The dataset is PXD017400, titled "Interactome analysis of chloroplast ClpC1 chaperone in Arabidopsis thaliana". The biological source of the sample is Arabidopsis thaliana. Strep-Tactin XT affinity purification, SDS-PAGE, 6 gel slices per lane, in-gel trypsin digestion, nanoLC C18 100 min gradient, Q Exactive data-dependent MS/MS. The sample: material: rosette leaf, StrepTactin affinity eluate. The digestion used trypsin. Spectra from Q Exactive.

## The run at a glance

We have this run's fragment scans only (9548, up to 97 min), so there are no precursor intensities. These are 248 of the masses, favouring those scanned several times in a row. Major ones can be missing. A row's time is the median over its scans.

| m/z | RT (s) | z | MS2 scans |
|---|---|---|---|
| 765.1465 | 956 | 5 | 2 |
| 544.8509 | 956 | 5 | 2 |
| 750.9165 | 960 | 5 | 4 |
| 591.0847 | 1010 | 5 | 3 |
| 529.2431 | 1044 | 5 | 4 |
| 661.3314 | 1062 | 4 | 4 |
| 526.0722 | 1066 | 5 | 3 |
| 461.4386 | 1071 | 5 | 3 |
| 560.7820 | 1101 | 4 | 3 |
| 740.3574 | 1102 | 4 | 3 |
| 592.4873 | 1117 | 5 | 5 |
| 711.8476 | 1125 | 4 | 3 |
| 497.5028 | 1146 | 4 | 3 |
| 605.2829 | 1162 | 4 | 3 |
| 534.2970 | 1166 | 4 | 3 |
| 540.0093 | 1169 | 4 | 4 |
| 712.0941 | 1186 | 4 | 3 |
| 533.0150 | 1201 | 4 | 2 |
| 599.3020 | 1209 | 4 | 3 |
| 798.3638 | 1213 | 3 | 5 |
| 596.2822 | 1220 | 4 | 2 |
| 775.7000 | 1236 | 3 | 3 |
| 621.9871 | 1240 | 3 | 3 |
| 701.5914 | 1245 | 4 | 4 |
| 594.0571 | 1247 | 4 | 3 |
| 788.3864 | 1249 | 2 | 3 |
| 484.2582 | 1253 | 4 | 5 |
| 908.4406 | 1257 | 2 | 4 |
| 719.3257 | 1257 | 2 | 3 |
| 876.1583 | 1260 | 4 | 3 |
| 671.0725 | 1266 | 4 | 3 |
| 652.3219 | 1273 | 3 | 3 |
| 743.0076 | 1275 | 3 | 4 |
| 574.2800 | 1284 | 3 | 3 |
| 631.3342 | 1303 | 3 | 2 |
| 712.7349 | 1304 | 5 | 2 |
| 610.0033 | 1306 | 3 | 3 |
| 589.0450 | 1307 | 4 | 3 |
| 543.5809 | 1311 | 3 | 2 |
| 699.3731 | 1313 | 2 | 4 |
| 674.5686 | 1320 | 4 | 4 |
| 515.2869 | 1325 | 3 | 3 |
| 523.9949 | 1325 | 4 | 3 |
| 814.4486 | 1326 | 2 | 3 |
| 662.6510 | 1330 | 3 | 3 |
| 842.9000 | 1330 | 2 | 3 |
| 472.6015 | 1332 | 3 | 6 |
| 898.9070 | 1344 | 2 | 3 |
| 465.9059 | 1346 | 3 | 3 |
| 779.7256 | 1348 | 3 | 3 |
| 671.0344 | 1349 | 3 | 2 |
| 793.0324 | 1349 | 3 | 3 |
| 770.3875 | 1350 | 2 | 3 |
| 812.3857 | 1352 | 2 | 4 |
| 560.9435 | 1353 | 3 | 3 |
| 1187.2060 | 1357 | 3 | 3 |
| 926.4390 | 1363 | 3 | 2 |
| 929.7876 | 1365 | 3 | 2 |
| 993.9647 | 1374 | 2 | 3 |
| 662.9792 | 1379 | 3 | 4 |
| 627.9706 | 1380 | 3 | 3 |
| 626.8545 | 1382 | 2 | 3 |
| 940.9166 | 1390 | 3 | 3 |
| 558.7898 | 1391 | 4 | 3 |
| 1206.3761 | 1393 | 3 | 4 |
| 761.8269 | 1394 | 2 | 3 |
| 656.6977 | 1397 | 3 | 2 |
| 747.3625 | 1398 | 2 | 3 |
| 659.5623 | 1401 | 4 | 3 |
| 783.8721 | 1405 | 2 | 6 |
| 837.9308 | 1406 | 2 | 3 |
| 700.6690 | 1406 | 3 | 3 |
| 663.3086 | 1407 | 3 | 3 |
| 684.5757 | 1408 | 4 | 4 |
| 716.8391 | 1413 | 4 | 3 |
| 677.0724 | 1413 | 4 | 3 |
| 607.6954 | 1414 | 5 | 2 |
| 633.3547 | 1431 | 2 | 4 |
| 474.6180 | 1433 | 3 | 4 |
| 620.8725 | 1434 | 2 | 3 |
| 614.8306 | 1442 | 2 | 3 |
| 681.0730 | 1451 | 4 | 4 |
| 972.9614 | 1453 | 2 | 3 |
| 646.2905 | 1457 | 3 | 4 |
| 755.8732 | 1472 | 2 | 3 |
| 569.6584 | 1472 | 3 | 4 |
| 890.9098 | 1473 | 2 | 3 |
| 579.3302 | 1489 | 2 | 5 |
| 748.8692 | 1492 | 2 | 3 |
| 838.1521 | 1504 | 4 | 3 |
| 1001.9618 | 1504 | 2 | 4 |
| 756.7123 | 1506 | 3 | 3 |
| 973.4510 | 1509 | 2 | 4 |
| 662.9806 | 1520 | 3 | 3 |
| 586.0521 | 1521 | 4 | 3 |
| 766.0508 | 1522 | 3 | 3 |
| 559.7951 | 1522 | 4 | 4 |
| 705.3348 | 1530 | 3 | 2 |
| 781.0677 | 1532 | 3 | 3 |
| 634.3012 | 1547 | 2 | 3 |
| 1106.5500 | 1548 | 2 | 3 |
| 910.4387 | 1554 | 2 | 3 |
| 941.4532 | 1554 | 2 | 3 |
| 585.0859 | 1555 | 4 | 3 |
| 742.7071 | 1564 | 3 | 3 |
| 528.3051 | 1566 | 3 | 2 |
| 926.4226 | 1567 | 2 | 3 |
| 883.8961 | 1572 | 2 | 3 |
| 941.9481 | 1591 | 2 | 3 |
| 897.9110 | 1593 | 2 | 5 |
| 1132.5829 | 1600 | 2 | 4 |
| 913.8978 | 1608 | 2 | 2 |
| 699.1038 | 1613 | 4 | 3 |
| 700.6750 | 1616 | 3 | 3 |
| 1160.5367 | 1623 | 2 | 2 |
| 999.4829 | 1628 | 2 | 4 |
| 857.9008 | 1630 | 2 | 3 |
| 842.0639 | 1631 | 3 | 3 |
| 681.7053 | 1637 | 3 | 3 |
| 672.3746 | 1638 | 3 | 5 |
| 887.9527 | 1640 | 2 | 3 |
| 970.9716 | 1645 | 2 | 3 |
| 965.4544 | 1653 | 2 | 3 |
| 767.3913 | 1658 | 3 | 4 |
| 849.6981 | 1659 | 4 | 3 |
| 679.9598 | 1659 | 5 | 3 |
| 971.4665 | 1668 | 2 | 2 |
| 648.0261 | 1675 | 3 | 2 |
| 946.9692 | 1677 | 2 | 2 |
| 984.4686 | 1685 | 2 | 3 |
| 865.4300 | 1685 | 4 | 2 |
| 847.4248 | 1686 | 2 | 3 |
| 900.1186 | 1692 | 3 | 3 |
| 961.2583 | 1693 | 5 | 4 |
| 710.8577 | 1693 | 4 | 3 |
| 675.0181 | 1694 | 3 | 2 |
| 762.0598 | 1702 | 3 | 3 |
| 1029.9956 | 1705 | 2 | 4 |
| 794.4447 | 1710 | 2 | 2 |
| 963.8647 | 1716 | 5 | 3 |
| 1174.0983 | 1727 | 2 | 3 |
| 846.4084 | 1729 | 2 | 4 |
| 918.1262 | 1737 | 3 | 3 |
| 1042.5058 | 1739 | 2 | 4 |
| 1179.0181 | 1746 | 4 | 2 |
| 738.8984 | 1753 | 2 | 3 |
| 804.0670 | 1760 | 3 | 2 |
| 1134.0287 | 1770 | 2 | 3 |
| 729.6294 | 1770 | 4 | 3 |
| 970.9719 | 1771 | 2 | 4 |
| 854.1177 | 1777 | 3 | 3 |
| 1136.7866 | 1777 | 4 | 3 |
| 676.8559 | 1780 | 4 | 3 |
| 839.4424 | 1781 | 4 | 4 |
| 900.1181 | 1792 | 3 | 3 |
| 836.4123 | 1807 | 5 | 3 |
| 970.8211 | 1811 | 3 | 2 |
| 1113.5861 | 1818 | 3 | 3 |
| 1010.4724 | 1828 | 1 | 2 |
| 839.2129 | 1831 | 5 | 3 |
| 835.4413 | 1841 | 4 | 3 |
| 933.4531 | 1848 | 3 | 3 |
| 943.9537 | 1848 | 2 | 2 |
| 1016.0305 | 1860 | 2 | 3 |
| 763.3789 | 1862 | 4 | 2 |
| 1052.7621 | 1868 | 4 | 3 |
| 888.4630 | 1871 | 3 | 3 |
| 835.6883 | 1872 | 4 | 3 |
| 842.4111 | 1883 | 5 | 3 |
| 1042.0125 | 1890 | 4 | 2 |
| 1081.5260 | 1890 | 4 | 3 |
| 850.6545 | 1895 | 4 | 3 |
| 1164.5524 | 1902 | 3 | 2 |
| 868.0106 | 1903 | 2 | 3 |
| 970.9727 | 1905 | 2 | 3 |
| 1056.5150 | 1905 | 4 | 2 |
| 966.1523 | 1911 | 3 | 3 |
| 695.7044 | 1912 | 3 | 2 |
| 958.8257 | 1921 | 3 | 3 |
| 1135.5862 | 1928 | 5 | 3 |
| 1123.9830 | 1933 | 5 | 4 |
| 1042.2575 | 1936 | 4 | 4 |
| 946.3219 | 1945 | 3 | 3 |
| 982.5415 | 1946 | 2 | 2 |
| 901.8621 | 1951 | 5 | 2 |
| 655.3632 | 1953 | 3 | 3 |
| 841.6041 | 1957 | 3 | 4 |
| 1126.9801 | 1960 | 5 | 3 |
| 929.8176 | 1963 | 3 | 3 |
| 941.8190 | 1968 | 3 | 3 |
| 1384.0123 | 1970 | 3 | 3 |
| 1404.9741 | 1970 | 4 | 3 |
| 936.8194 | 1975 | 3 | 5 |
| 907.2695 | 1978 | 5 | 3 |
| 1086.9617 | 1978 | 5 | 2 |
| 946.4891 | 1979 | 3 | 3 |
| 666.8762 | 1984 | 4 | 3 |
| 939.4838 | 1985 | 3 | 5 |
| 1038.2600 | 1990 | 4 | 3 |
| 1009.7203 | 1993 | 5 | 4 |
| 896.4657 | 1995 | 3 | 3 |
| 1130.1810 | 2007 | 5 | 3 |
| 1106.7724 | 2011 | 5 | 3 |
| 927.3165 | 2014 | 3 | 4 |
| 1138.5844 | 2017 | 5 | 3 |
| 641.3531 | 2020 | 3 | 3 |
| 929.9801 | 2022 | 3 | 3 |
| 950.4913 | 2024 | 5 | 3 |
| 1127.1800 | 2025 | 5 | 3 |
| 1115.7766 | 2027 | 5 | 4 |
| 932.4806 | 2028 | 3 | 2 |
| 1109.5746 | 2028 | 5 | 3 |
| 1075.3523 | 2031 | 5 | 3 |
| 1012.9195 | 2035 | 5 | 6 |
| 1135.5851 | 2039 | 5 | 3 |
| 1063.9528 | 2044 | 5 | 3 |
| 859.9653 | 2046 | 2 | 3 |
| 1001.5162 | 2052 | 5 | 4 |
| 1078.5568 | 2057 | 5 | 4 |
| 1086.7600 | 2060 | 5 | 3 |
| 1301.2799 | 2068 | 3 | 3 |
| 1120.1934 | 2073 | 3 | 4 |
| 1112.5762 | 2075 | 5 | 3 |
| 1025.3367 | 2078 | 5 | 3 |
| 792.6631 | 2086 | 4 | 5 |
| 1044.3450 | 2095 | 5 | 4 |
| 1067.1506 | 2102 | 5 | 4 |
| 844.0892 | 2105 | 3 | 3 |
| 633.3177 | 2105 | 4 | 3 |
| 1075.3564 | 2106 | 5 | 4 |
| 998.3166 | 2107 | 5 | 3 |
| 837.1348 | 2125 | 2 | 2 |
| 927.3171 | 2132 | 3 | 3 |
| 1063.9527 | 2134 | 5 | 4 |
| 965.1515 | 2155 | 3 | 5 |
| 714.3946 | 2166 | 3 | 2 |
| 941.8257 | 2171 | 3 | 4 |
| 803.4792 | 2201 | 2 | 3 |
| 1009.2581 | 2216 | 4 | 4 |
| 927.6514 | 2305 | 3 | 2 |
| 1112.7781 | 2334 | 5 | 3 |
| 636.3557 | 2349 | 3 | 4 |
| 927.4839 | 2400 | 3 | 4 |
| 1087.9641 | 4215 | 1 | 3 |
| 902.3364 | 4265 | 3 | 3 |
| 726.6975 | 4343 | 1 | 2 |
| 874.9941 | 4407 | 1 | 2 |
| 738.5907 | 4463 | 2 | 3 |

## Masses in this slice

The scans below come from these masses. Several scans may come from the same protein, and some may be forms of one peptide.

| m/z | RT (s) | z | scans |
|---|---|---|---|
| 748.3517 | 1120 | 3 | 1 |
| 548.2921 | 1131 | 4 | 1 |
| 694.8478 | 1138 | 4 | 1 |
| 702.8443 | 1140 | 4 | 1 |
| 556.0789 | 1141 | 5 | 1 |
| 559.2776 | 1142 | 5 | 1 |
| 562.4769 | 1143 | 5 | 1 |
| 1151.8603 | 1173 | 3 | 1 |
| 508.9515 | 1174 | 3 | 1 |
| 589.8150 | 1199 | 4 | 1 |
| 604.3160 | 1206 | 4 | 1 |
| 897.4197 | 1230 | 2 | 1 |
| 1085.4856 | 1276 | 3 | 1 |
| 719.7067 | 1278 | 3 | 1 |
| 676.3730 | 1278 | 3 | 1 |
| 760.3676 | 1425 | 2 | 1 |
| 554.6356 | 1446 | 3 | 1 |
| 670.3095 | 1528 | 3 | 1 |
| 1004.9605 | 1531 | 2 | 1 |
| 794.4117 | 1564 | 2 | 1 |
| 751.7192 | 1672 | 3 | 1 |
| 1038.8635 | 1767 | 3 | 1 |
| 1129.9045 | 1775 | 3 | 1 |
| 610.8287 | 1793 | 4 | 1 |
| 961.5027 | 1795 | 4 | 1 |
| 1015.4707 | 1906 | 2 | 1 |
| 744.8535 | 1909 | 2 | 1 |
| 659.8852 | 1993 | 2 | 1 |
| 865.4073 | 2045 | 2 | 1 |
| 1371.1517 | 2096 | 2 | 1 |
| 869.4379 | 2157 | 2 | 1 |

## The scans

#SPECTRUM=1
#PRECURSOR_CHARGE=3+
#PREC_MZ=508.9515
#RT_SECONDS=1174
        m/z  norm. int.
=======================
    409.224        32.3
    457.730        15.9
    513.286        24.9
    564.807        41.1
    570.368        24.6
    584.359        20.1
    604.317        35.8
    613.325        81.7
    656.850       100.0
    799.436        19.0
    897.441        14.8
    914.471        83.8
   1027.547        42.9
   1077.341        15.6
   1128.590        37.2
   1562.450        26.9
Ions assigned: 570.368 [y5], 799.436 [y7 +ND], 914.471 [y8 +D], 457.730 [y8^2], 1027.547 [y9 +I], 1128.590 [y10 +T], 564.807 [y10^2], 613.325 [y11^2 +P], 656.850 [y12^2 +S], 897.441 [y8-17], 604.317 [y11-18^2]
Best candidate: LVSPTIDNDGKLPR - confident
Source protein: PEBP (Phosphatidylethanolamine-binding protein) family protein (At5g01300, Q9M042)

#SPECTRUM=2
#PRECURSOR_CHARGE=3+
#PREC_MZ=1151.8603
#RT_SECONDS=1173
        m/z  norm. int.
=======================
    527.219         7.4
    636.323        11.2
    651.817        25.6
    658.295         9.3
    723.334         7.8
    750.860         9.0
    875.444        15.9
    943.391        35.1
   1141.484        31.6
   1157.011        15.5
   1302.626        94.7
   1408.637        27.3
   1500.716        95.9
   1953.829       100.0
Ions assigned: 636.323 [y6], 875.444 [y9 +PAA], 1302.626 [y14], 651.817 [y14^2], 1500.716 [y16 +PT], 750.860 [y16^2], 943.391 [b9], 1141.484 [b11 +PT], 1408.637 [b14 +PGL], 1953.829 [b21]
Best candidate: AYGAEGHQEPTPGLGGGSTDAPTPSGDAPAATTTDAK - possible
Source protein: hypothetical protein (AT9943_LOCUS7455, A0A7G2E8B7), if the peptide is right

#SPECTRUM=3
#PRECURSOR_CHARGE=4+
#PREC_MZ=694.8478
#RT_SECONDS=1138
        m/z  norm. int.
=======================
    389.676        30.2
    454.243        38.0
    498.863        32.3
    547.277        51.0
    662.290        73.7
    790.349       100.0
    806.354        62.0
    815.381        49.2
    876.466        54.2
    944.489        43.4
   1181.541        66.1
Ions assigned: 662.290 [y5], 790.349 [y6 +Q], 454.243 [b8^2], 944.489 [b17^2]
Best candidate: IGLKHEDNIQPTHTTTTVQDDAWR - possible
Source protein: Late embryogenesis abundant protein (LEA) family protein (At3g17520, F4J573), if the peptide is right

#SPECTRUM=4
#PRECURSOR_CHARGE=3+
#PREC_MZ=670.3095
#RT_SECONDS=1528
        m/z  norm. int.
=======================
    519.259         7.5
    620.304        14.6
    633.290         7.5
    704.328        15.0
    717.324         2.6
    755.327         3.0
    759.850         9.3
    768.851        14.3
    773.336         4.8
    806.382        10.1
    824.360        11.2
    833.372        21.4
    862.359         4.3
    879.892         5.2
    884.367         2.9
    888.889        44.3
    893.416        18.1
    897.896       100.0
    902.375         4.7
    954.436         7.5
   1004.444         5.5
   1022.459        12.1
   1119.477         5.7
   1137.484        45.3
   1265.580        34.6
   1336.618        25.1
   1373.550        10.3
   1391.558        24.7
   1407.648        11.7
Ions assigned: 519.259 [y4], 620.304 [y5 +T], 806.382 [y6 +W], 893.416 [y7 +S], 1022.459 [y8 +E], 1137.484 [y9 +D], 1265.580 [y10 +K], 633.290 [y10^2], 1336.618 [y11 +A], 1407.648 [y12 +A], 704.328 [y12^2], 768.851 [y13^2 +E], 833.372 [y14^2 +E], 897.896 [y15^2 +E], 954.436 [y16^2 +I], 1004.444 [y8-18], 1119.477 [y9-18], 759.850 [y13-18^2], 824.360 [y14-18^2], 888.889 [y15-18^2]
Best candidate: TIEEEAAKDESWTDWAK - confident
Source protein: Late embryogenesis abundant protein (LEA) family protein (At3g17520, F4J573)

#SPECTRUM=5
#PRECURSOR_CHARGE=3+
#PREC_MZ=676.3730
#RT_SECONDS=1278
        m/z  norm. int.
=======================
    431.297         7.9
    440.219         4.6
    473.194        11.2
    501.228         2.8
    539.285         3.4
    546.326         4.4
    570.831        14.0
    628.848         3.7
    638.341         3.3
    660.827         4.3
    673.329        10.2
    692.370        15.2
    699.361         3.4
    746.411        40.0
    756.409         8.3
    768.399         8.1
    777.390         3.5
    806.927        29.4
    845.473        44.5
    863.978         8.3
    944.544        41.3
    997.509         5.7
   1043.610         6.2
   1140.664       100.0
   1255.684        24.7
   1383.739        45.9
Ions assigned: 431.297 [y4], 546.326 [y5 +D], 746.411 [y7 +AE], 845.473 [y8 +V], 944.544 [y9 +V], 1043.610 [y10 +V], 1140.664 [y11 +P], 570.831 [y11^2], 1255.684 [y12 +D], 1383.739 [y14 +GA], 692.370 [y14^2], 756.409 [y15^2 +Q], 806.927 [y16^2 +T]
Best candidate: TTVITQGADPVVVAEDGKVK - confident
Source protein: adenosine kinase (AT9943_LOCUS18202, A0A7G2F5E9) (or a close relative)

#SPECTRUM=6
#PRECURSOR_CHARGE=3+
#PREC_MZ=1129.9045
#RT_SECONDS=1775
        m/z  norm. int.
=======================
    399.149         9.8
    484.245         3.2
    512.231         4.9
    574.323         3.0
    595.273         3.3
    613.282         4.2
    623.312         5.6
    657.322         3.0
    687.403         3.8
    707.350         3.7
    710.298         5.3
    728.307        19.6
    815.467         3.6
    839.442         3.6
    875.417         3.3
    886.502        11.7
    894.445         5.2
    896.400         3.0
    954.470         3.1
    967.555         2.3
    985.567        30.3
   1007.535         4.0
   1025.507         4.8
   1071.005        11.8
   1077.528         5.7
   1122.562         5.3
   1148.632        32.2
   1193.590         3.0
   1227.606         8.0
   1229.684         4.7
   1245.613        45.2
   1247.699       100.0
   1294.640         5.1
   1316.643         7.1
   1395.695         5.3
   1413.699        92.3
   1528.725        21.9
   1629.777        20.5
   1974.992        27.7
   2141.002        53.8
Ions assigned: 657.322 [y6], 875.417 [y8 +FA], 1077.528 [y10 +TT], 1245.613 [y12 +PA], 623.312 [y12^2], 1316.643 [y13 +A], 1413.699 [y14 +P], 707.350 [y14^2], 1528.725 [y15 +D], 1629.777 [y16 +T], 2141.002 [y21], 1071.005 [y21^2], 574.323 [b6], 687.403 [b7 +I], 815.467 [b8 +Q], 886.502 [b9 +A], 985.567 [b10 +V], 1148.632 [b11 +Y], 1247.699 [b12 +V], 1974.992 [b19], 1227.606 [y12-18], 1395.695 [y14-18], 967.555 [b10-18], 1229.684 [b12-18], 399.149 [internal-PADD], 613.282 [internal-PADDLT]
Best candidate: KGSITSIQAVYVPADDLTDPAPATTFAHLDATT - probable
Source protein: ATP synthase subunit beta, chloroplastic (atpB, P19366)

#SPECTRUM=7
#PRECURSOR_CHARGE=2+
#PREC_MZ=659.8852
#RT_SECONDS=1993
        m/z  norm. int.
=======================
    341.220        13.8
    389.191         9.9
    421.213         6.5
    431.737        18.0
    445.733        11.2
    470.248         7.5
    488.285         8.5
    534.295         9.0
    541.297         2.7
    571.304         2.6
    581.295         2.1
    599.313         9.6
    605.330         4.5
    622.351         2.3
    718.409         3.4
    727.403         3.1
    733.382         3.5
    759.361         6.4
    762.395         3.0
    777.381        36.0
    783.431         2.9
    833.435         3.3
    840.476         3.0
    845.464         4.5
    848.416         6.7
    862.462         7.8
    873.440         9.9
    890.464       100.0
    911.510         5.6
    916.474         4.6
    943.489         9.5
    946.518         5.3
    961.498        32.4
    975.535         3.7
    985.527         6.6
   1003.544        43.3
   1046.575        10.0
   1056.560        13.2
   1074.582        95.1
Ions assigned: 421.213 [b3 +YKE], 534.295 [b4 +L], 777.381 [b6 +QD], 389.191 [b6^2], 890.464 [b7 +I], 445.733 [b7^2], 1003.544 [b8 +I], 1074.582 [b9 +A], 759.361 [b6-18], 873.440 [b7-17], 985.527 [b8-18], 1056.560 [b9-18], 862.462 [a7]
Best candidate: YKELQDIIAIL - confident
Source protein: ATP synthase subunit beta, chloroplastic (atpB, P19366)

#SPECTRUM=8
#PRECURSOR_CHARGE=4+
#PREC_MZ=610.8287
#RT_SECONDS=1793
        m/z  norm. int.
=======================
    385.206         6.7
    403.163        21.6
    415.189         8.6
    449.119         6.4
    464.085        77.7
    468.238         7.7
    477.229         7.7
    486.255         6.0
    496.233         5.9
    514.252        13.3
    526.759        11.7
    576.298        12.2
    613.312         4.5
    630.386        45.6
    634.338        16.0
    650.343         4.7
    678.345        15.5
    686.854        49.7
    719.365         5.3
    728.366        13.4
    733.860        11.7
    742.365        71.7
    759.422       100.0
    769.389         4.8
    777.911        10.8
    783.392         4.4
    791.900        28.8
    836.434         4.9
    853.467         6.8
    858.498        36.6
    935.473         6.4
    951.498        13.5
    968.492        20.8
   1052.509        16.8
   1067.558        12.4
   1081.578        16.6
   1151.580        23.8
Ions assigned: 630.386 [y6], 759.422 [y7 +E], 858.498 [y8 +V], 403.163 [b3 +TDW], 477.229 [b8^2], 1052.509 [b9 +V], 526.759 [b9^2], 1151.580 [b10 +V], 576.298 [b10^2], 678.345 [b12^2 +FG], 742.365 [b13^2 +Q], 791.900 [b14^2 +V], 733.860 [b13-17^2], 783.392 [b14-17^2], 385.206 [internal-VVEG]
Best candidate: TDWLDGKHVVFGQVVEGLDVVK - probable
Source protein: Peptidyl-prolyl cis-trans isomerase CYP18-3 (CYP18-3, P34790) (or a close relative)

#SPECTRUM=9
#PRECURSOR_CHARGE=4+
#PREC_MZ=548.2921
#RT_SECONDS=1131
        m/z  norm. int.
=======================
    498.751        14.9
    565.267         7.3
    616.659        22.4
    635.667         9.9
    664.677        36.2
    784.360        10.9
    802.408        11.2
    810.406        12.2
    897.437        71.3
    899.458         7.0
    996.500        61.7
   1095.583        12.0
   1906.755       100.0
Ions assigned: 810.406 [y6], 897.437 [y7 +S], 996.500 [y8 +V], 498.751 [y8^2], 616.659 [y16^3], 635.667 [y17^3 +G], 664.677 [y18^3 +S], 1095.583 [b11]
Best candidate: VVSGPGEKPMIVVSYKNEEK - probable
Source protein: Heat shock 70 kDa protein 5 (HSP70-5, Q9S9N1)

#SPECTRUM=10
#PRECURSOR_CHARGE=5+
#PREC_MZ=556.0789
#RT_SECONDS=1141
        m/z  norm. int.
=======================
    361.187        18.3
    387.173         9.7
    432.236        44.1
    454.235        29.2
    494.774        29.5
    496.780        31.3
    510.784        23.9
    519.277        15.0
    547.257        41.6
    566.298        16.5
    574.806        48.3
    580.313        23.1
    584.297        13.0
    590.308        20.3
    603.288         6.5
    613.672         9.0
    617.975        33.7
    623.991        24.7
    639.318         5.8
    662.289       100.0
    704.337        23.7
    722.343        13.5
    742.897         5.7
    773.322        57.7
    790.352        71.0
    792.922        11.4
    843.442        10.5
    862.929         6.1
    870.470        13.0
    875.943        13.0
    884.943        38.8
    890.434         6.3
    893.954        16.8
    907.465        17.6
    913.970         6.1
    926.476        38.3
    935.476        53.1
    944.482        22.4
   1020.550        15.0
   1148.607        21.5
Ions assigned: 432.236 [y3 +AWR], 547.257 [y4 +D], 662.289 [y5 +D], 790.352 [y6 +Q], 935.476 [y16^2], 907.465 [b8], 454.235 [b8^2], 1020.550 [b9 +I], 510.784 [b9^2], 1148.607 [b10 +Q], 574.806 [b10^2], 792.922 [b14^2], 843.442 [b15^2 +T], 893.954 [b16^2 +T], 944.482 [b17^2 +T], 773.322 [y6-17], 890.434 [b8-17], 566.298 [b10-17^2], 884.943 [b16-18^2]
Best candidate: IGLKHEDNIQPTHTTTTVQDDAWR - probable
Source protein: Late embryogenesis abundant protein (LEA) family protein (At3g17520, F4J573)

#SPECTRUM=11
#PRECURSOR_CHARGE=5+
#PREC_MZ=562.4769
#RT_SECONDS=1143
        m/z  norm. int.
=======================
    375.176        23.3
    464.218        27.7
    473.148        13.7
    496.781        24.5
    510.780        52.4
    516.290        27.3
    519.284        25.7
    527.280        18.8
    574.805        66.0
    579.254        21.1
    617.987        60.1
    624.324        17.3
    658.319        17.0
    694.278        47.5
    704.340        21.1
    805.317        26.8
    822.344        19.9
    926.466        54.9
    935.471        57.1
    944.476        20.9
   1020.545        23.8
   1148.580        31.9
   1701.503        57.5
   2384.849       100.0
Ions assigned: 464.218 [y3 +AW[+31.9898]R], 579.254 [y4 +D], 694.278 [y5 +D], 822.344 [y6 +Q], 1020.545 [b9], 510.780 [b9^2], 574.805 [b10^2 +Q], 944.476 [b17^2], 375.176 [y2-18], 805.317 [y6-17], 935.471 [b17-18^2]
Best candidate: IGLKHEDNIQPTHTTTTVQDDAW[+31.9898]R - possible
Source protein: Late embryogenesis abundant protein (LEA) family protein (At3g17520, F4J573), if the peptide is right

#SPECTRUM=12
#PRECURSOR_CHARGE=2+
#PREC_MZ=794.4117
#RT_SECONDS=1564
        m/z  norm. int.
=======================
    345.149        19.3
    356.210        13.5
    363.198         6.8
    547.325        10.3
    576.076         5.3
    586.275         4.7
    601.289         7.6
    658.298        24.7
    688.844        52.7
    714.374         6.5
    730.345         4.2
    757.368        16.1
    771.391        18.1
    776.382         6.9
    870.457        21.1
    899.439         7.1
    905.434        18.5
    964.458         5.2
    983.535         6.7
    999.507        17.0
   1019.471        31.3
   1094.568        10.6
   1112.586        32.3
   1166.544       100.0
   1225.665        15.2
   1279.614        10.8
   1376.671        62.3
Ions assigned: -
Best candidate: unknown

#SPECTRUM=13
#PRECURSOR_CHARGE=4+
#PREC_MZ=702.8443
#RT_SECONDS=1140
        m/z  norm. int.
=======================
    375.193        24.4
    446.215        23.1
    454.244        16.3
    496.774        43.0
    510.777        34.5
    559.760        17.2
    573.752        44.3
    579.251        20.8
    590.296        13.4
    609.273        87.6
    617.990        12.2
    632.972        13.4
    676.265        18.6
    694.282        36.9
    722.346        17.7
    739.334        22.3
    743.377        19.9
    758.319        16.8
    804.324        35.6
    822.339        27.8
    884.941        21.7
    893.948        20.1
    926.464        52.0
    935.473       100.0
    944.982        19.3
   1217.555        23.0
Ions assigned: 579.251 [y4], 694.282 [y5 +D], 822.339 [y6 +Q], 454.244 [b8^2], 510.777 [b9^2 +I], 893.948 [b16^2], 446.215 [y3-18], 676.265 [y5-18], 804.324 [y6-18], 884.941 [b16-18^2], 935.473 [b17-18^2]
Best candidate: IGLKHEDNIQPTHTTTTVQDDAW[+31.9898]R - unlikely
Source protein: Late embryogenesis abundant protein (LEA) family protein (At3g17520, F4J573), if the peptide is right

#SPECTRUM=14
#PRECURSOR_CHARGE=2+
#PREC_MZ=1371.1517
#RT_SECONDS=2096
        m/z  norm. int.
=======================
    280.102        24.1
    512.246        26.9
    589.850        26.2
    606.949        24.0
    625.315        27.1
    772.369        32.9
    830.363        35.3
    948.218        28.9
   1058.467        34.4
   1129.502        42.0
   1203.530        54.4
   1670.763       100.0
Ions assigned: 830.363 [y6], 1058.467 [y8 +EV], 1129.502 [y9 +A], 1670.763 [y14], 772.369 [b7], 625.315 [b6-18]
Best candidate: AIDETIEWIEGNQLAEVDEFEYK - possible
Source protein: Heat shock 70 kDa protein 5 (HSP70-5, Q9S9N1), if the peptide is right

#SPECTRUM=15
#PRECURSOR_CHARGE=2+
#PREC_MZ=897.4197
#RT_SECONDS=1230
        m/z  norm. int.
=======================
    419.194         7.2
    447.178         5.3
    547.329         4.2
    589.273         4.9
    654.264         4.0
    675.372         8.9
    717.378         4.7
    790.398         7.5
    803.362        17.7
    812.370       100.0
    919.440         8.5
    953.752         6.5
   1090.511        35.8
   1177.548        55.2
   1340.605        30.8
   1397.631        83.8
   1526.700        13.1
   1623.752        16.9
Ions assigned: 547.329 [y5], 675.372 [y6 +Q], 790.398 [y7 +D], 919.440 [y8 +E], 1090.511 [y10 +GN], 1177.548 [y11 +S], 589.273 [y11^2], 1340.605 [y12 +Y], 1397.631 [y13 +G], 1526.700 [y14 +E], 1623.752 [y15 +P], 812.370 [y15^2], 803.362 [y15-18^2]
Best candidate: GLPEGYSGNEDQTTGIR - confident
Source protein: PEBP (Phosphatidylethanolamine-binding protein) family protein (At5g01300, Q9M042)

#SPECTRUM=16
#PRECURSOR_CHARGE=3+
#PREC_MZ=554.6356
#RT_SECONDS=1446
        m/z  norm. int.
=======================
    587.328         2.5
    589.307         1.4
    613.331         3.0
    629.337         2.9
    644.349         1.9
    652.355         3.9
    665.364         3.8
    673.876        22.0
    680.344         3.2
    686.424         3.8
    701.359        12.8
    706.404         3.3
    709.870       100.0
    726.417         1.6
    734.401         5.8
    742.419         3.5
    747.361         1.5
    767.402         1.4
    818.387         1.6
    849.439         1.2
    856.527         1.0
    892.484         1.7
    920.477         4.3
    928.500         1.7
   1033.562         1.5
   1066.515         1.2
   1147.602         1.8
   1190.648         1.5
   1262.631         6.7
Ions assigned: 629.337 [y5], 742.419 [y6 +L], 928.500 [y7 +W], 587.328 [b5], 734.401 [b6 +F], 920.477 [b7 +W], 1033.562 [b8 +L], 1147.602 [b9 +N], 652.355 [b10^2 +R], 709.870 [b11^2 +D], 701.359 [b11-17^2], 706.404 [a6], 892.484 [a7]
Best candidate: RPVFSFWLNRDPK - confident
Source protein: Aspartic proteinase A2 (APA2, Q8VYL3)

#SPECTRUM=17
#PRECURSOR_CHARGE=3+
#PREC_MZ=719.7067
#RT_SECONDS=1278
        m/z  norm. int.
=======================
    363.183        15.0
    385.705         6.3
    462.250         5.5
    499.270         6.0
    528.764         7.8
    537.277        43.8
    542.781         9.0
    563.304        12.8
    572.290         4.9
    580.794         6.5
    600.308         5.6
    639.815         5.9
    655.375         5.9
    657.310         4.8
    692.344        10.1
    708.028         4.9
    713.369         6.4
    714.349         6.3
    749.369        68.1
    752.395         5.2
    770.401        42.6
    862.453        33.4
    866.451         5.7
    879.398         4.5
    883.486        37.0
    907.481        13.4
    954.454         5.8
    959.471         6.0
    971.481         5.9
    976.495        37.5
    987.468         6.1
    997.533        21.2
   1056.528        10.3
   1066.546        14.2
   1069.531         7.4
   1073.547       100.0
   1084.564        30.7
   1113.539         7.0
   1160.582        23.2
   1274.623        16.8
Ions assigned: 363.183 [y3 +SEK], 462.250 [y4 +V], 563.304 [y5 +T], 692.344 [y6 +E], 749.369 [y7 +G], 862.453 [y8 +L], 976.495 [y9 +N], 1073.547 [y10 +P], 537.277 [y10^2], 1160.582 [y11 +S], 580.794 [y11^2], 1274.623 [y12 +N], 655.375 [b6], 770.401 [b7 +D], 385.705 [b7^2], 883.486 [b8 +I], 997.533 [b9 +N], 499.270 [b9^2], 1084.564 [b10 +S], 542.781 [b10^2], 959.471 [y9-17], 1056.528 [y10-17], 528.764 [y10-17^2], 752.395 [b7-18], 1066.546 [b10-18], 639.815 [b12-17^2]
Best candidate: IGIKNEDINSPNLGETVSEK - confident
Source protein: Late embryogenesis abundant protein (LEA) family protein (At3g17520, F4J573)

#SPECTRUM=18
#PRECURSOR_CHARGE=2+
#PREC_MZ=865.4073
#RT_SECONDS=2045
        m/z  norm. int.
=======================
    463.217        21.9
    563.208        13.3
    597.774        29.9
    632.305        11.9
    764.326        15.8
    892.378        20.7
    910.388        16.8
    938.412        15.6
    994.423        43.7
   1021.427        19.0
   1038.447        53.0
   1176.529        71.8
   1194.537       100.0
Ions assigned: 463.217 [b4], 910.388 [b8], 1038.447 [b9 +Q], 1194.537 [b11 +VG], 764.326 [b7-17], 892.378 [b8-18], 1021.427 [b9-17], 1176.529 [b11-18]
Best candidate: TVFDFGNEQVGFAEAV - likely
Source protein: Aspartic proteinase A2 (APA2, Q8VYL3), if the peptide is right

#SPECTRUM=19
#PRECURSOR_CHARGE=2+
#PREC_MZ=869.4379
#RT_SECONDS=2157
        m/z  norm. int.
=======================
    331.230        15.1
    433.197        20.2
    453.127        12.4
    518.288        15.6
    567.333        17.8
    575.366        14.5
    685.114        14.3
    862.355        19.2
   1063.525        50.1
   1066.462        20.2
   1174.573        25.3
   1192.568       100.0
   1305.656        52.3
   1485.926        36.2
Ions assigned: 331.230 [y3 +LAK], 575.366 [y5 +MI], 1063.525 [y9], 1192.568 [y10 +E], 1305.656 [y11 +I], 433.197 [b4], 1174.573 [y10-18]
Best candidate: DIGFIEEETEMILAK - probable
Source protein: Transcription termination factor MTERF8, chloroplastic (MTERF8, Q9FK23)

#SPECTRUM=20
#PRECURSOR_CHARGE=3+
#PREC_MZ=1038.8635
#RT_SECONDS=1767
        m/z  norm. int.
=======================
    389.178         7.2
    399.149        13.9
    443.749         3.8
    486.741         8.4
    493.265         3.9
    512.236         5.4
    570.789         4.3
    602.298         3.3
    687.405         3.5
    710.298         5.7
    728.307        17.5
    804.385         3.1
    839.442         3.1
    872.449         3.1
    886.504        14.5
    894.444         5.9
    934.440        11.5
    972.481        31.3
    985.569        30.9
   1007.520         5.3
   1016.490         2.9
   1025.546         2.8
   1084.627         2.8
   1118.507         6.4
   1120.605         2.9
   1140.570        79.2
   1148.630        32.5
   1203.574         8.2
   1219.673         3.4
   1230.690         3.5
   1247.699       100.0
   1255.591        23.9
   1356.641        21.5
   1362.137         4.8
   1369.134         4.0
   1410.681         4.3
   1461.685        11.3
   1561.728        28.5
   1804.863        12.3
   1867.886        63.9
Against scan 6, this peptide measures about 273.12 Da lighter. Shared peaks include that scan's b7, b9, b10, b11 and b12. Shifted by that mass, divided by the ion's charge: scan 6's y8 to 602.298 (y5 here), y12 to 972.481 (y9 here), y12^2 to 486.741 (y9^2 here), y14 to 1140.570 (y11 here), y14^2 to 570.789 (y11^2 here).
Ions assigned: 602.298 [y5], 804.385 [y7 +TT], 972.481 [y9 +PA], 486.741 [y9^2], 1140.570 [y11 +PA], 570.789 [y11^2], 1255.591 [y12 +D], 1356.641 [y13 +T], 1867.886 [y18], 934.440 [y18^2], 687.405 [b7], 886.504 [b9 +QA], 443.749 [b9^2], 985.569 [b10 +V], 1148.630 [b11 +Y], 1247.699 [b12 +V], 1230.690 [b12-17], 399.149 [internal-PADD], 512.236 [internal-PADDL]
Best candidate: KGSITSIQAVYVPADDLTDPAPATTFAHLD - probable
Source protein: ATP synthase subunit beta, chloroplastic (atpB, P19366)

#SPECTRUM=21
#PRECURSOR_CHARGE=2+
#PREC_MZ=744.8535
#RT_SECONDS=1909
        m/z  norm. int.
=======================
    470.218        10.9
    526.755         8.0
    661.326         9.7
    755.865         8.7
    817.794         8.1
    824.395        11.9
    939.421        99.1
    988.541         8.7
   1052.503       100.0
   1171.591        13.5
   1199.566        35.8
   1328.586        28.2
Ions assigned: 661.326 [b5], 824.395 [b6 +Y], 939.421 [b7 +D], 470.218 [b7^2], 1052.503 [b8 +L], 526.755 [b8^2], 1199.566 [b9 +F]
Best candidate: EREFVYDLFEAA - probable
Source protein: NAD(P)H-quinone oxidoreductase subunit H, chloroplastic (ndhH, P56753)

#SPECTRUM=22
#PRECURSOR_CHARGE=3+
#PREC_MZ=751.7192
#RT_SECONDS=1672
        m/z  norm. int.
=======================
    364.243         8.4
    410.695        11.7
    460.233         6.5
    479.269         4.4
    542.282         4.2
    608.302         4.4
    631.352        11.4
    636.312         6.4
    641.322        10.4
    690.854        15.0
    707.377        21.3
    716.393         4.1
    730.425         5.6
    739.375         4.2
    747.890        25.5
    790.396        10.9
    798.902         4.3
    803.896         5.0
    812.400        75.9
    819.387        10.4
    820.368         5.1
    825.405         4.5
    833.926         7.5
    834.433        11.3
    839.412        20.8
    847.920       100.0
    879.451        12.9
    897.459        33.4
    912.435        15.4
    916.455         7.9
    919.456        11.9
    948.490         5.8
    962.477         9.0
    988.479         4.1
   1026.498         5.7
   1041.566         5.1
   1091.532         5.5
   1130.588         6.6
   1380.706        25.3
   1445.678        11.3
Ions assigned: 460.233 [y4], 479.269 [b4], 608.302 [b5 +E], 707.377 [b6 +V], 641.322 [b11^2], 1380.706 [b12 +V], 690.854 [b12^2], 747.890 [b13^2 +N], 812.400 [b14^2 +E], 847.920 [b15^2 +A], 897.459 [b16^2 +V], 542.282 [y5-17], 879.451 [y16-17^2], 739.375 [b13-17^2], 803.896 [b14-17^2], 839.412 [b15-17^2]
Best candidate: LHLDEVKPEGYVNEAVEQIA - probable
Source protein: a variant or close relative of CobW C-terminal domain-containing protein (At1g80480, A0A654ESB2)

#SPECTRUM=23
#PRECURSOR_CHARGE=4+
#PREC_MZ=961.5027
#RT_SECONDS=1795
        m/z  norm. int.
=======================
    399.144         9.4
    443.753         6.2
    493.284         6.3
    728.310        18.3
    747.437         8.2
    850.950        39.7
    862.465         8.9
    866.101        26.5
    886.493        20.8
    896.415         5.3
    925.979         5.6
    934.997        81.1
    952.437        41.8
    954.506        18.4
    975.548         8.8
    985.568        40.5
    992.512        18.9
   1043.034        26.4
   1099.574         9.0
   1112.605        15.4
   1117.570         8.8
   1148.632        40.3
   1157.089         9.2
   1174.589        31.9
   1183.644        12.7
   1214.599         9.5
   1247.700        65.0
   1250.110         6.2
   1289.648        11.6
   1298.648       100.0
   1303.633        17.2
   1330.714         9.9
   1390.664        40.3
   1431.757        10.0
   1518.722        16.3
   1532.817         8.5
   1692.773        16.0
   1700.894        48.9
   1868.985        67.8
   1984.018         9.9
Relative to scan 6, this peptide measures about 455.29 Da heavier. Shared peaks include that scan's b9, b10, b11 and b12. Shifted by that mass, divided by the ion's charge: that scan's y6 to 1112.605 (y10 here), y8 to 1330.714 (y12 here), y10 to 1532.817 (y14 here), y12 to 1700.894 (y16 here), y12^2 to 850.950 (y16^2 here).
Ions assigned: 747.437 [y7], 862.465 [y8 +D], 975.548 [y9 +L], 1112.605 [y10 +H], 1183.644 [y11 +A], 1330.714 [y12 +F], 1431.757 [y13 +T], 1532.817 [y14 +T], 1700.894 [y16 +PA], 850.950 [y16^2], 1868.985 [y18 +PA], 934.997 [y18^2], 1984.018 [y19 +D], 992.512 [y19^2], 1043.034 [y20^2 +T], 1099.574 [y21^2 +L], 1157.089 [y22^2 +D], 1214.599 [y23^2 +D], 1298.648 [y25^2 +PA], 866.101 [y25^3], 886.493 [b9], 443.753 [b9^2], 985.568 [b10 +V], 493.284 [b10^2], 1148.632 [b11 +Y], 1247.700 [b12 +V], 1289.648 [y25-18^2]
Best candidate: KGSITSIQAVYVPADDLTDPAPATTFAHLDATTVLSR - confident
Source protein: ATP synthase subunit beta, chloroplastic (atpB, P19366)

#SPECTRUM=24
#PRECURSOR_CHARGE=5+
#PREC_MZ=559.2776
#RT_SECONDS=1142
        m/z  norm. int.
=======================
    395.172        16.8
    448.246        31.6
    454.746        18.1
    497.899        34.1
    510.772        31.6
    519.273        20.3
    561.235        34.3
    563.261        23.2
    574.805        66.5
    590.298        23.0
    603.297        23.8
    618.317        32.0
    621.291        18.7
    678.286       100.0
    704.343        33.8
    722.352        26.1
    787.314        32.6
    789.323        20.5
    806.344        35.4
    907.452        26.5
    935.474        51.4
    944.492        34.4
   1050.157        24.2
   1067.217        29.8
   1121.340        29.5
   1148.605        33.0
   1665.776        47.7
Ions assigned: 563.261 [y4], 678.286 [y5 +D], 806.344 [y6 +Q], 907.452 [b8], 510.772 [b9^2 +I], 1148.605 [b10 +Q], 574.805 [b10^2], 944.492 [b17^2], 789.323 [y6-17], 935.474 [b17-18^2]
Best candidate: IGLKHEDNIQPTHTTTTVQDDAW[+15.9949]R - unlikely
Source protein: Late embryogenesis abundant protein (LEA) family protein (At3g17520, F4J573), if the peptide is right

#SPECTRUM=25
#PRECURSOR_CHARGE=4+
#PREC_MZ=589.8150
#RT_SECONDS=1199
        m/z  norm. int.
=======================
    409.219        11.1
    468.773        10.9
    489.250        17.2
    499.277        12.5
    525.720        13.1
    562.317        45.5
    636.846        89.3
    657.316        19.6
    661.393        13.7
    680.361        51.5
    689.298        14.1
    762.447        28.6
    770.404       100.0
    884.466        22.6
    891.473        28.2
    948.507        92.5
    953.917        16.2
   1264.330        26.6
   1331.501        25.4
Compared with scan 17, the neutral mass is about 199.13 Da heavier. Shared peaks include scan 17's b7 and b9^2. Moved by the same mass: scan 17's y3 to 562.317 (y5 here), y4 to 661.393 (y6 here), y5 to 762.447 (y7 here), y6 to 891.473 (y8 here), y7 to 948.507 (y9 here).
Ions assigned: 562.317 [y5], 661.393 [y6 +V], 762.447 [y7 +T], 891.473 [y8 +E], 948.507 [y9 +G], 636.846 [y12^2 +PNL], 680.361 [y13^2 +S], 770.404 [b7], 499.277 [b9^2 +IN]
Best candidate: IGIKNEDINSPNLGETVSEKAK - probable
Source protein: Late embryogenesis abundant protein (LEA) family protein (At3g17520, F4J573)

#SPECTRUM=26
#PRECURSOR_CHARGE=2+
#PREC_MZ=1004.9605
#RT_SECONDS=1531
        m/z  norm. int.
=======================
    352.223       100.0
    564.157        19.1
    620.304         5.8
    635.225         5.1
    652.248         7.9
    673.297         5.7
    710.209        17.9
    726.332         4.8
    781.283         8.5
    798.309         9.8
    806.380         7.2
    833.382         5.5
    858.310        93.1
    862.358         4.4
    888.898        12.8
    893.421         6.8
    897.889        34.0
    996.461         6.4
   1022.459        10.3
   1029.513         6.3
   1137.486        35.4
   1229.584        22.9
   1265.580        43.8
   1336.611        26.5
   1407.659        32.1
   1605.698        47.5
Same neutral mass as scan 4, at another charge and at about the same time. Shared peaks include that scan's y7, y8, y9, y10, y11, y12, y14^2 and y15^2.
Ions assigned: 620.304 [y5], 806.380 [y6 +W], 893.421 [y7 +S], 1022.459 [y8 +E], 1137.486 [y9 +D], 1265.580 [y10 +K], 1336.611 [y11 +A], 1407.659 [y12 +A], 833.382 [y14^2 +EE], 897.889 [y15^2 +E], 673.297 [b6], 1605.698 [b14], 888.898 [y15-18^2], 726.332 [b7-18], 996.461 [precursor-17^2]
Best candidate: TIEEEAAKDESWTDWAK - confident
Source protein: Late embryogenesis abundant protein (LEA) family protein (At3g17520, F4J573)

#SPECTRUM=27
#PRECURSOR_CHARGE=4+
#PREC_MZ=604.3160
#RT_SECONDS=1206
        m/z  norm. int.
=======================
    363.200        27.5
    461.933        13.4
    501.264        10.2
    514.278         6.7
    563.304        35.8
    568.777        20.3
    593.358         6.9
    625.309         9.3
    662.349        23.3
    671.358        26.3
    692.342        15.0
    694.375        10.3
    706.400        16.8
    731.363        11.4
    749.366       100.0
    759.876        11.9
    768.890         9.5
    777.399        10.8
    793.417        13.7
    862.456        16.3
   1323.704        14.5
Against scan 17, the neutral mass is about 257.14 Da heavier. Shared peaks include scan 17's y5, y6, y7 and y8. Shifted by that mass, divided by the ion's charge: that scan's b7^2 to 514.278 (b9^2 here), b10^2 to 671.358 (b12^2 here).
Ions assigned: 563.304 [y5], 692.342 [y6 +E], 749.366 [y7 +G], 862.456 [y8 +L], 625.309 [y17^3], 514.278 [b9^2], 671.358 [b12^2 +INS], 731.363 [y7-18], 1323.704 [b12-18], 662.349 [b12-18^2]
Best candidate: EKIGIKNEDINSPNLGETVSEK - probable
Source protein: Late embryogenesis abundant protein (LEA) family protein (At3g17520, F4J573)

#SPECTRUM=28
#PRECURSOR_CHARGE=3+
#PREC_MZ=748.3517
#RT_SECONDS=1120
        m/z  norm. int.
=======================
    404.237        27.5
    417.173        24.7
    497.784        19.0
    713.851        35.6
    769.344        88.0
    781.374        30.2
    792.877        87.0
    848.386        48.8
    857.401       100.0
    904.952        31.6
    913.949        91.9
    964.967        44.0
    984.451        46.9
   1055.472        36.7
Ions assigned: 769.344 [y7], 984.451 [y9 +SQ], 1055.472 [y10 +A], 713.851 [y13^2 +KDK], 792.877 [y15^2 +SA], 857.401 [y16^2 +E], 913.949 [y17^2 +L], 781.374 [b15^2], 848.386 [y16-18^2], 904.952 [y17-18^2]
Best candidate: ADETLESAKDKASQSYDSAAR - probable
Source protein: Late embryogenesis abundant protein (LEA) family protein (At3g17520, F4J573)

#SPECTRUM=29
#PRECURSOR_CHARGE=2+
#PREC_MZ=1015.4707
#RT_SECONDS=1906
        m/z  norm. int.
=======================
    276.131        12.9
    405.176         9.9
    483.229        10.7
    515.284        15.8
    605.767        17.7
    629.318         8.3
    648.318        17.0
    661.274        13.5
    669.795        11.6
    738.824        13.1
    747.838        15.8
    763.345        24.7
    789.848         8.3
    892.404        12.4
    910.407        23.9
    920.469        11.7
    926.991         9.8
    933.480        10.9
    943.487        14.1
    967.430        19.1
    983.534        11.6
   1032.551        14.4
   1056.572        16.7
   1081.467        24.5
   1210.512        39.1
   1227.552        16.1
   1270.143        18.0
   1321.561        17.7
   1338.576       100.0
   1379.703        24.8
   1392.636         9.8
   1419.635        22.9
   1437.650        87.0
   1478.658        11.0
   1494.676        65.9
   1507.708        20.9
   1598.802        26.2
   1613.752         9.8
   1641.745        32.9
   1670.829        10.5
Ions assigned: 648.318 [b5], 763.345 [b6 +D], 910.407 [b7 +F], 967.430 [b8 +G], 1081.467 [b9 +N], 1210.512 [b10 +E], 605.767 [b10^2], 1338.576 [b11 +Q], 669.795 [b11^2], 1437.650 [b12 +V], 1494.676 [b13 +G], 747.838 [b13^2], 1641.745 [b14 +F], 483.229 [b4-18], 892.404 [b7-18], 1321.561 [b11-17], 661.274 [b11-17^2], 1419.635 [b12-18], 738.824 [b13-18^2], 1613.752 [a14], 405.176 [internal-GFAE]
Best candidate: YHTVFDFGNEQVGFAEAV - confident
Source protein: Aspartic proteinase A2 (APA2, Q8VYL3)

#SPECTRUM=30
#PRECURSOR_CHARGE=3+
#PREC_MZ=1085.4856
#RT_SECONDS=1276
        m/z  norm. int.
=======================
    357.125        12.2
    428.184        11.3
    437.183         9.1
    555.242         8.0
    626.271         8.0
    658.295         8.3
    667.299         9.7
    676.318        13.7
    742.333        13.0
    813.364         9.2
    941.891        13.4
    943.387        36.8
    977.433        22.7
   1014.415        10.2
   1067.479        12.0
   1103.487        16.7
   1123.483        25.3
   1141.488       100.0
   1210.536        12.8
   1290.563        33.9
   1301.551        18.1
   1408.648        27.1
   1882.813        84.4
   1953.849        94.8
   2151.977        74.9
Ions assigned: 437.183 [y4], 676.318 [y7 +PAA], 1103.487 [y12], 943.387 [b9], 1141.488 [b11 +PT], 1408.648 [b14 +PGL], 1882.813 [b20], 1953.849 [b21 +A], 977.433 [b21^2], 2151.977 [b23 +PT], 658.295 [y7-18], 1123.483 [b11-18], 1067.479 [b23-18^2], 555.242 [internal-PTPSGD]
Best candidate: AYGAEGHQEPTPGLGGGSTDAPTPSGDAPAATTTD - possible
Source protein: hypothetical protein (AT9943_LOCUS7455, A0A7G2E8B7), if the peptide is right

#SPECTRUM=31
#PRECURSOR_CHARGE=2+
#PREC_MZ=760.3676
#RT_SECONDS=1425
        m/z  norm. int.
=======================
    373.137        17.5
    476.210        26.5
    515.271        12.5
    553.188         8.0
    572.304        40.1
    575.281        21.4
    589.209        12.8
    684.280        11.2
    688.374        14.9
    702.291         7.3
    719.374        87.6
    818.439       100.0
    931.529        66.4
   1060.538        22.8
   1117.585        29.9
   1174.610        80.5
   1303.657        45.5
Ions assigned: 572.304 [y6], 719.374 [y7 +F], 818.439 [y8 +V], 931.529 [y9 +I], 1117.585 [y11 +GE], 1174.610 [y12 +G], 1303.657 [y13 +E], 589.209 [b6], 702.291 [b7 +I], 684.280 [b7-18], 373.137 [internal-EEGG]
Best candidate: SEEGGEIVFGGVDPK - confident
Source protein: Aspartic proteinase A2 (APA2, Q8VYL3)

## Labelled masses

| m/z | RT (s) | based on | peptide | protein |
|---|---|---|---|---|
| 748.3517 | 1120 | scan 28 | ADETLESAKDKASQSYDSAAR | Late embryogenesis abundant protein (LEA) family protein (F4J573) |
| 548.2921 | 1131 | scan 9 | VVSGPGEKPMIVVSYKNEEK | HSP70-5 |
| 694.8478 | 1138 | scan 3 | IGLKHEDNIQPTHTTTTVQDDAWR (uncertain) | Late embryogenesis abundant protein (LEA) family protein (F4J573), if the peptide is right |
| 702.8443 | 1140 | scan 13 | IGLKHEDNIQPTHTTTTVQDDAW[+31.9898]R (only a guess) | Late embryogenesis abundant protein (LEA) family protein (F4J573), if the peptide is right |
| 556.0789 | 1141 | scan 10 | IGLKHEDNIQPTHTTTTVQDDAWR | Late embryogenesis abundant protein (LEA) family protein (F4J573) |
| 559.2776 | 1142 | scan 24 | IGLKHEDNIQPTHTTTTVQDDAW[+15.9949]R (only a guess) | Late embryogenesis abundant protein (LEA) family protein (F4J573), if the peptide is right |
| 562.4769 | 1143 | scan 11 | IGLKHEDNIQPTHTTTTVQDDAW[+31.9898]R (only a guess) | Late embryogenesis abundant protein (LEA) family protein (F4J573), if the peptide is right |
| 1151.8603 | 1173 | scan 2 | AYGAEGHQEPTPGLGGGSTDAPTPSGDAPAATTTDAK (uncertain) | hypothetical protein (A0A7G2E8B7), if the peptide is right |
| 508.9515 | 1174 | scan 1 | LVSPTIDNDGKLPR | PEBP (Phosphatidylethanolamine-binding protein) family protein (Q9M042) |
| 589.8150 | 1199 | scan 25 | IGIKNEDINSPNLGETVSEKAK | Late embryogenesis abundant protein (LEA) family protein (F4J573) |
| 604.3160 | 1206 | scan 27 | EKIGIKNEDINSPNLGETVSEK | Late embryogenesis abundant protein (LEA) family protein (F4J573) |
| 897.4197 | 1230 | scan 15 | GLPEGYSGNEDQTTGIR | PEBP (Phosphatidylethanolamine-binding protein) family protein (Q9M042) |
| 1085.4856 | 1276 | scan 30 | AYGAEGHQEPTPGLGGGSTDAPTPSGDAPAATTTD (uncertain) | hypothetical protein (A0A7G2E8B7), if the peptide is right |
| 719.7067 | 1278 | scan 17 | IGIKNEDINSPNLGETVSEK | Late embryogenesis abundant protein (LEA) family protein (F4J573) |
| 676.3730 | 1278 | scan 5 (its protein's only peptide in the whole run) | TTVITQGADPVVVAEDGKVK | adenosine kinase (A0A7G2F5E9) (or a close relative) (rests on one peptide) |
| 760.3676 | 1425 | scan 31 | SEEGGEIVFGGVDPK | APA2 |
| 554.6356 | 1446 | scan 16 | RPVFSFWLNRDPK | APA2 |
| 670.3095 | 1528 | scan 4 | TIEEEAAKDESWTDWAK | Late embryogenesis abundant protein (LEA) family protein (F4J573) |
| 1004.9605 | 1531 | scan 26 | TIEEEAAKDESWTDWAK | Late embryogenesis abundant protein (LEA) family protein (F4J573) |
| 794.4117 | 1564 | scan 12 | unassigned | - |
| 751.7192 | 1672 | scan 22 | LHLDEVKPEGYVNEAVEQIA | a variant or close relative of CobW C-terminal domain-containing protein (A0A654ESB2) |
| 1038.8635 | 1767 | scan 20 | KGSITSIQAVYVPADDLTDPAPATTFAHLD | atpB |
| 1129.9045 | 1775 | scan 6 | KGSITSIQAVYVPADDLTDPAPATTFAHLDATT | atpB |
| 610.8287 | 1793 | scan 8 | TDWLDGKHVVFGQVVEGLDVVK | CYP18-3 (or a close relative) |
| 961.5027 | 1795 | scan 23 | KGSITSIQAVYVPADDLTDPAPATTFAHLDATTVLSR | atpB |
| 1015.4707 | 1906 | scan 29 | YHTVFDFGNEQVGFAEAV | APA2 |
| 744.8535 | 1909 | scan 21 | EREFVYDLFEAA | ndhH |
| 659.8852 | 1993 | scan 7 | YKELQDIIAIL | atpB |
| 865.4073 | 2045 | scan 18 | TVFDFGNEQVGFAEAV (uncertain) | APA2, if the peptide is right |
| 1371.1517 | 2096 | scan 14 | AIDETIEWIEGNQLAEVDEFEYK (uncertain) | HSP70-5, if the peptide is right |
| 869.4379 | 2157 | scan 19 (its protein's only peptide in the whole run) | DIGFIEEETEMILAK | MTERF8 (rests on one peptide) |

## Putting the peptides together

- Scans 1 and 15: 2 peptides of PEBP (Phosphatidylethanolamine-binding protein) family protein (At5g01300, Q9M042). These scans cover residues 8-21 and 83-99 of its 162 residues.
- Scans 4, 10, 17, 25, 26, 27 and 28: 6 peptides of Late embryogenesis abundant protein (LEA) family protein (At3g17520, F4J573). These scans cover residues 29-45, 48-71, 160-183 and 251-271 of its 298 residues. Scans 3, 11, 13 and 24 may belong here too.
- Scans 6, 7, 20 and 23: 4 peptides of ATP synthase subunit beta, chloroplastic (atpB, P19366). These scans cover residues 318-354 and 398-408 of its 498 residues.
- Scans 16, 29 and 31: 3 peptides of Aspartic proteinase A2 (APA2, Q8VYL3). These scans cover residues 224-251 and 496-513 of its 513 residues. Scan 18 may belong here too.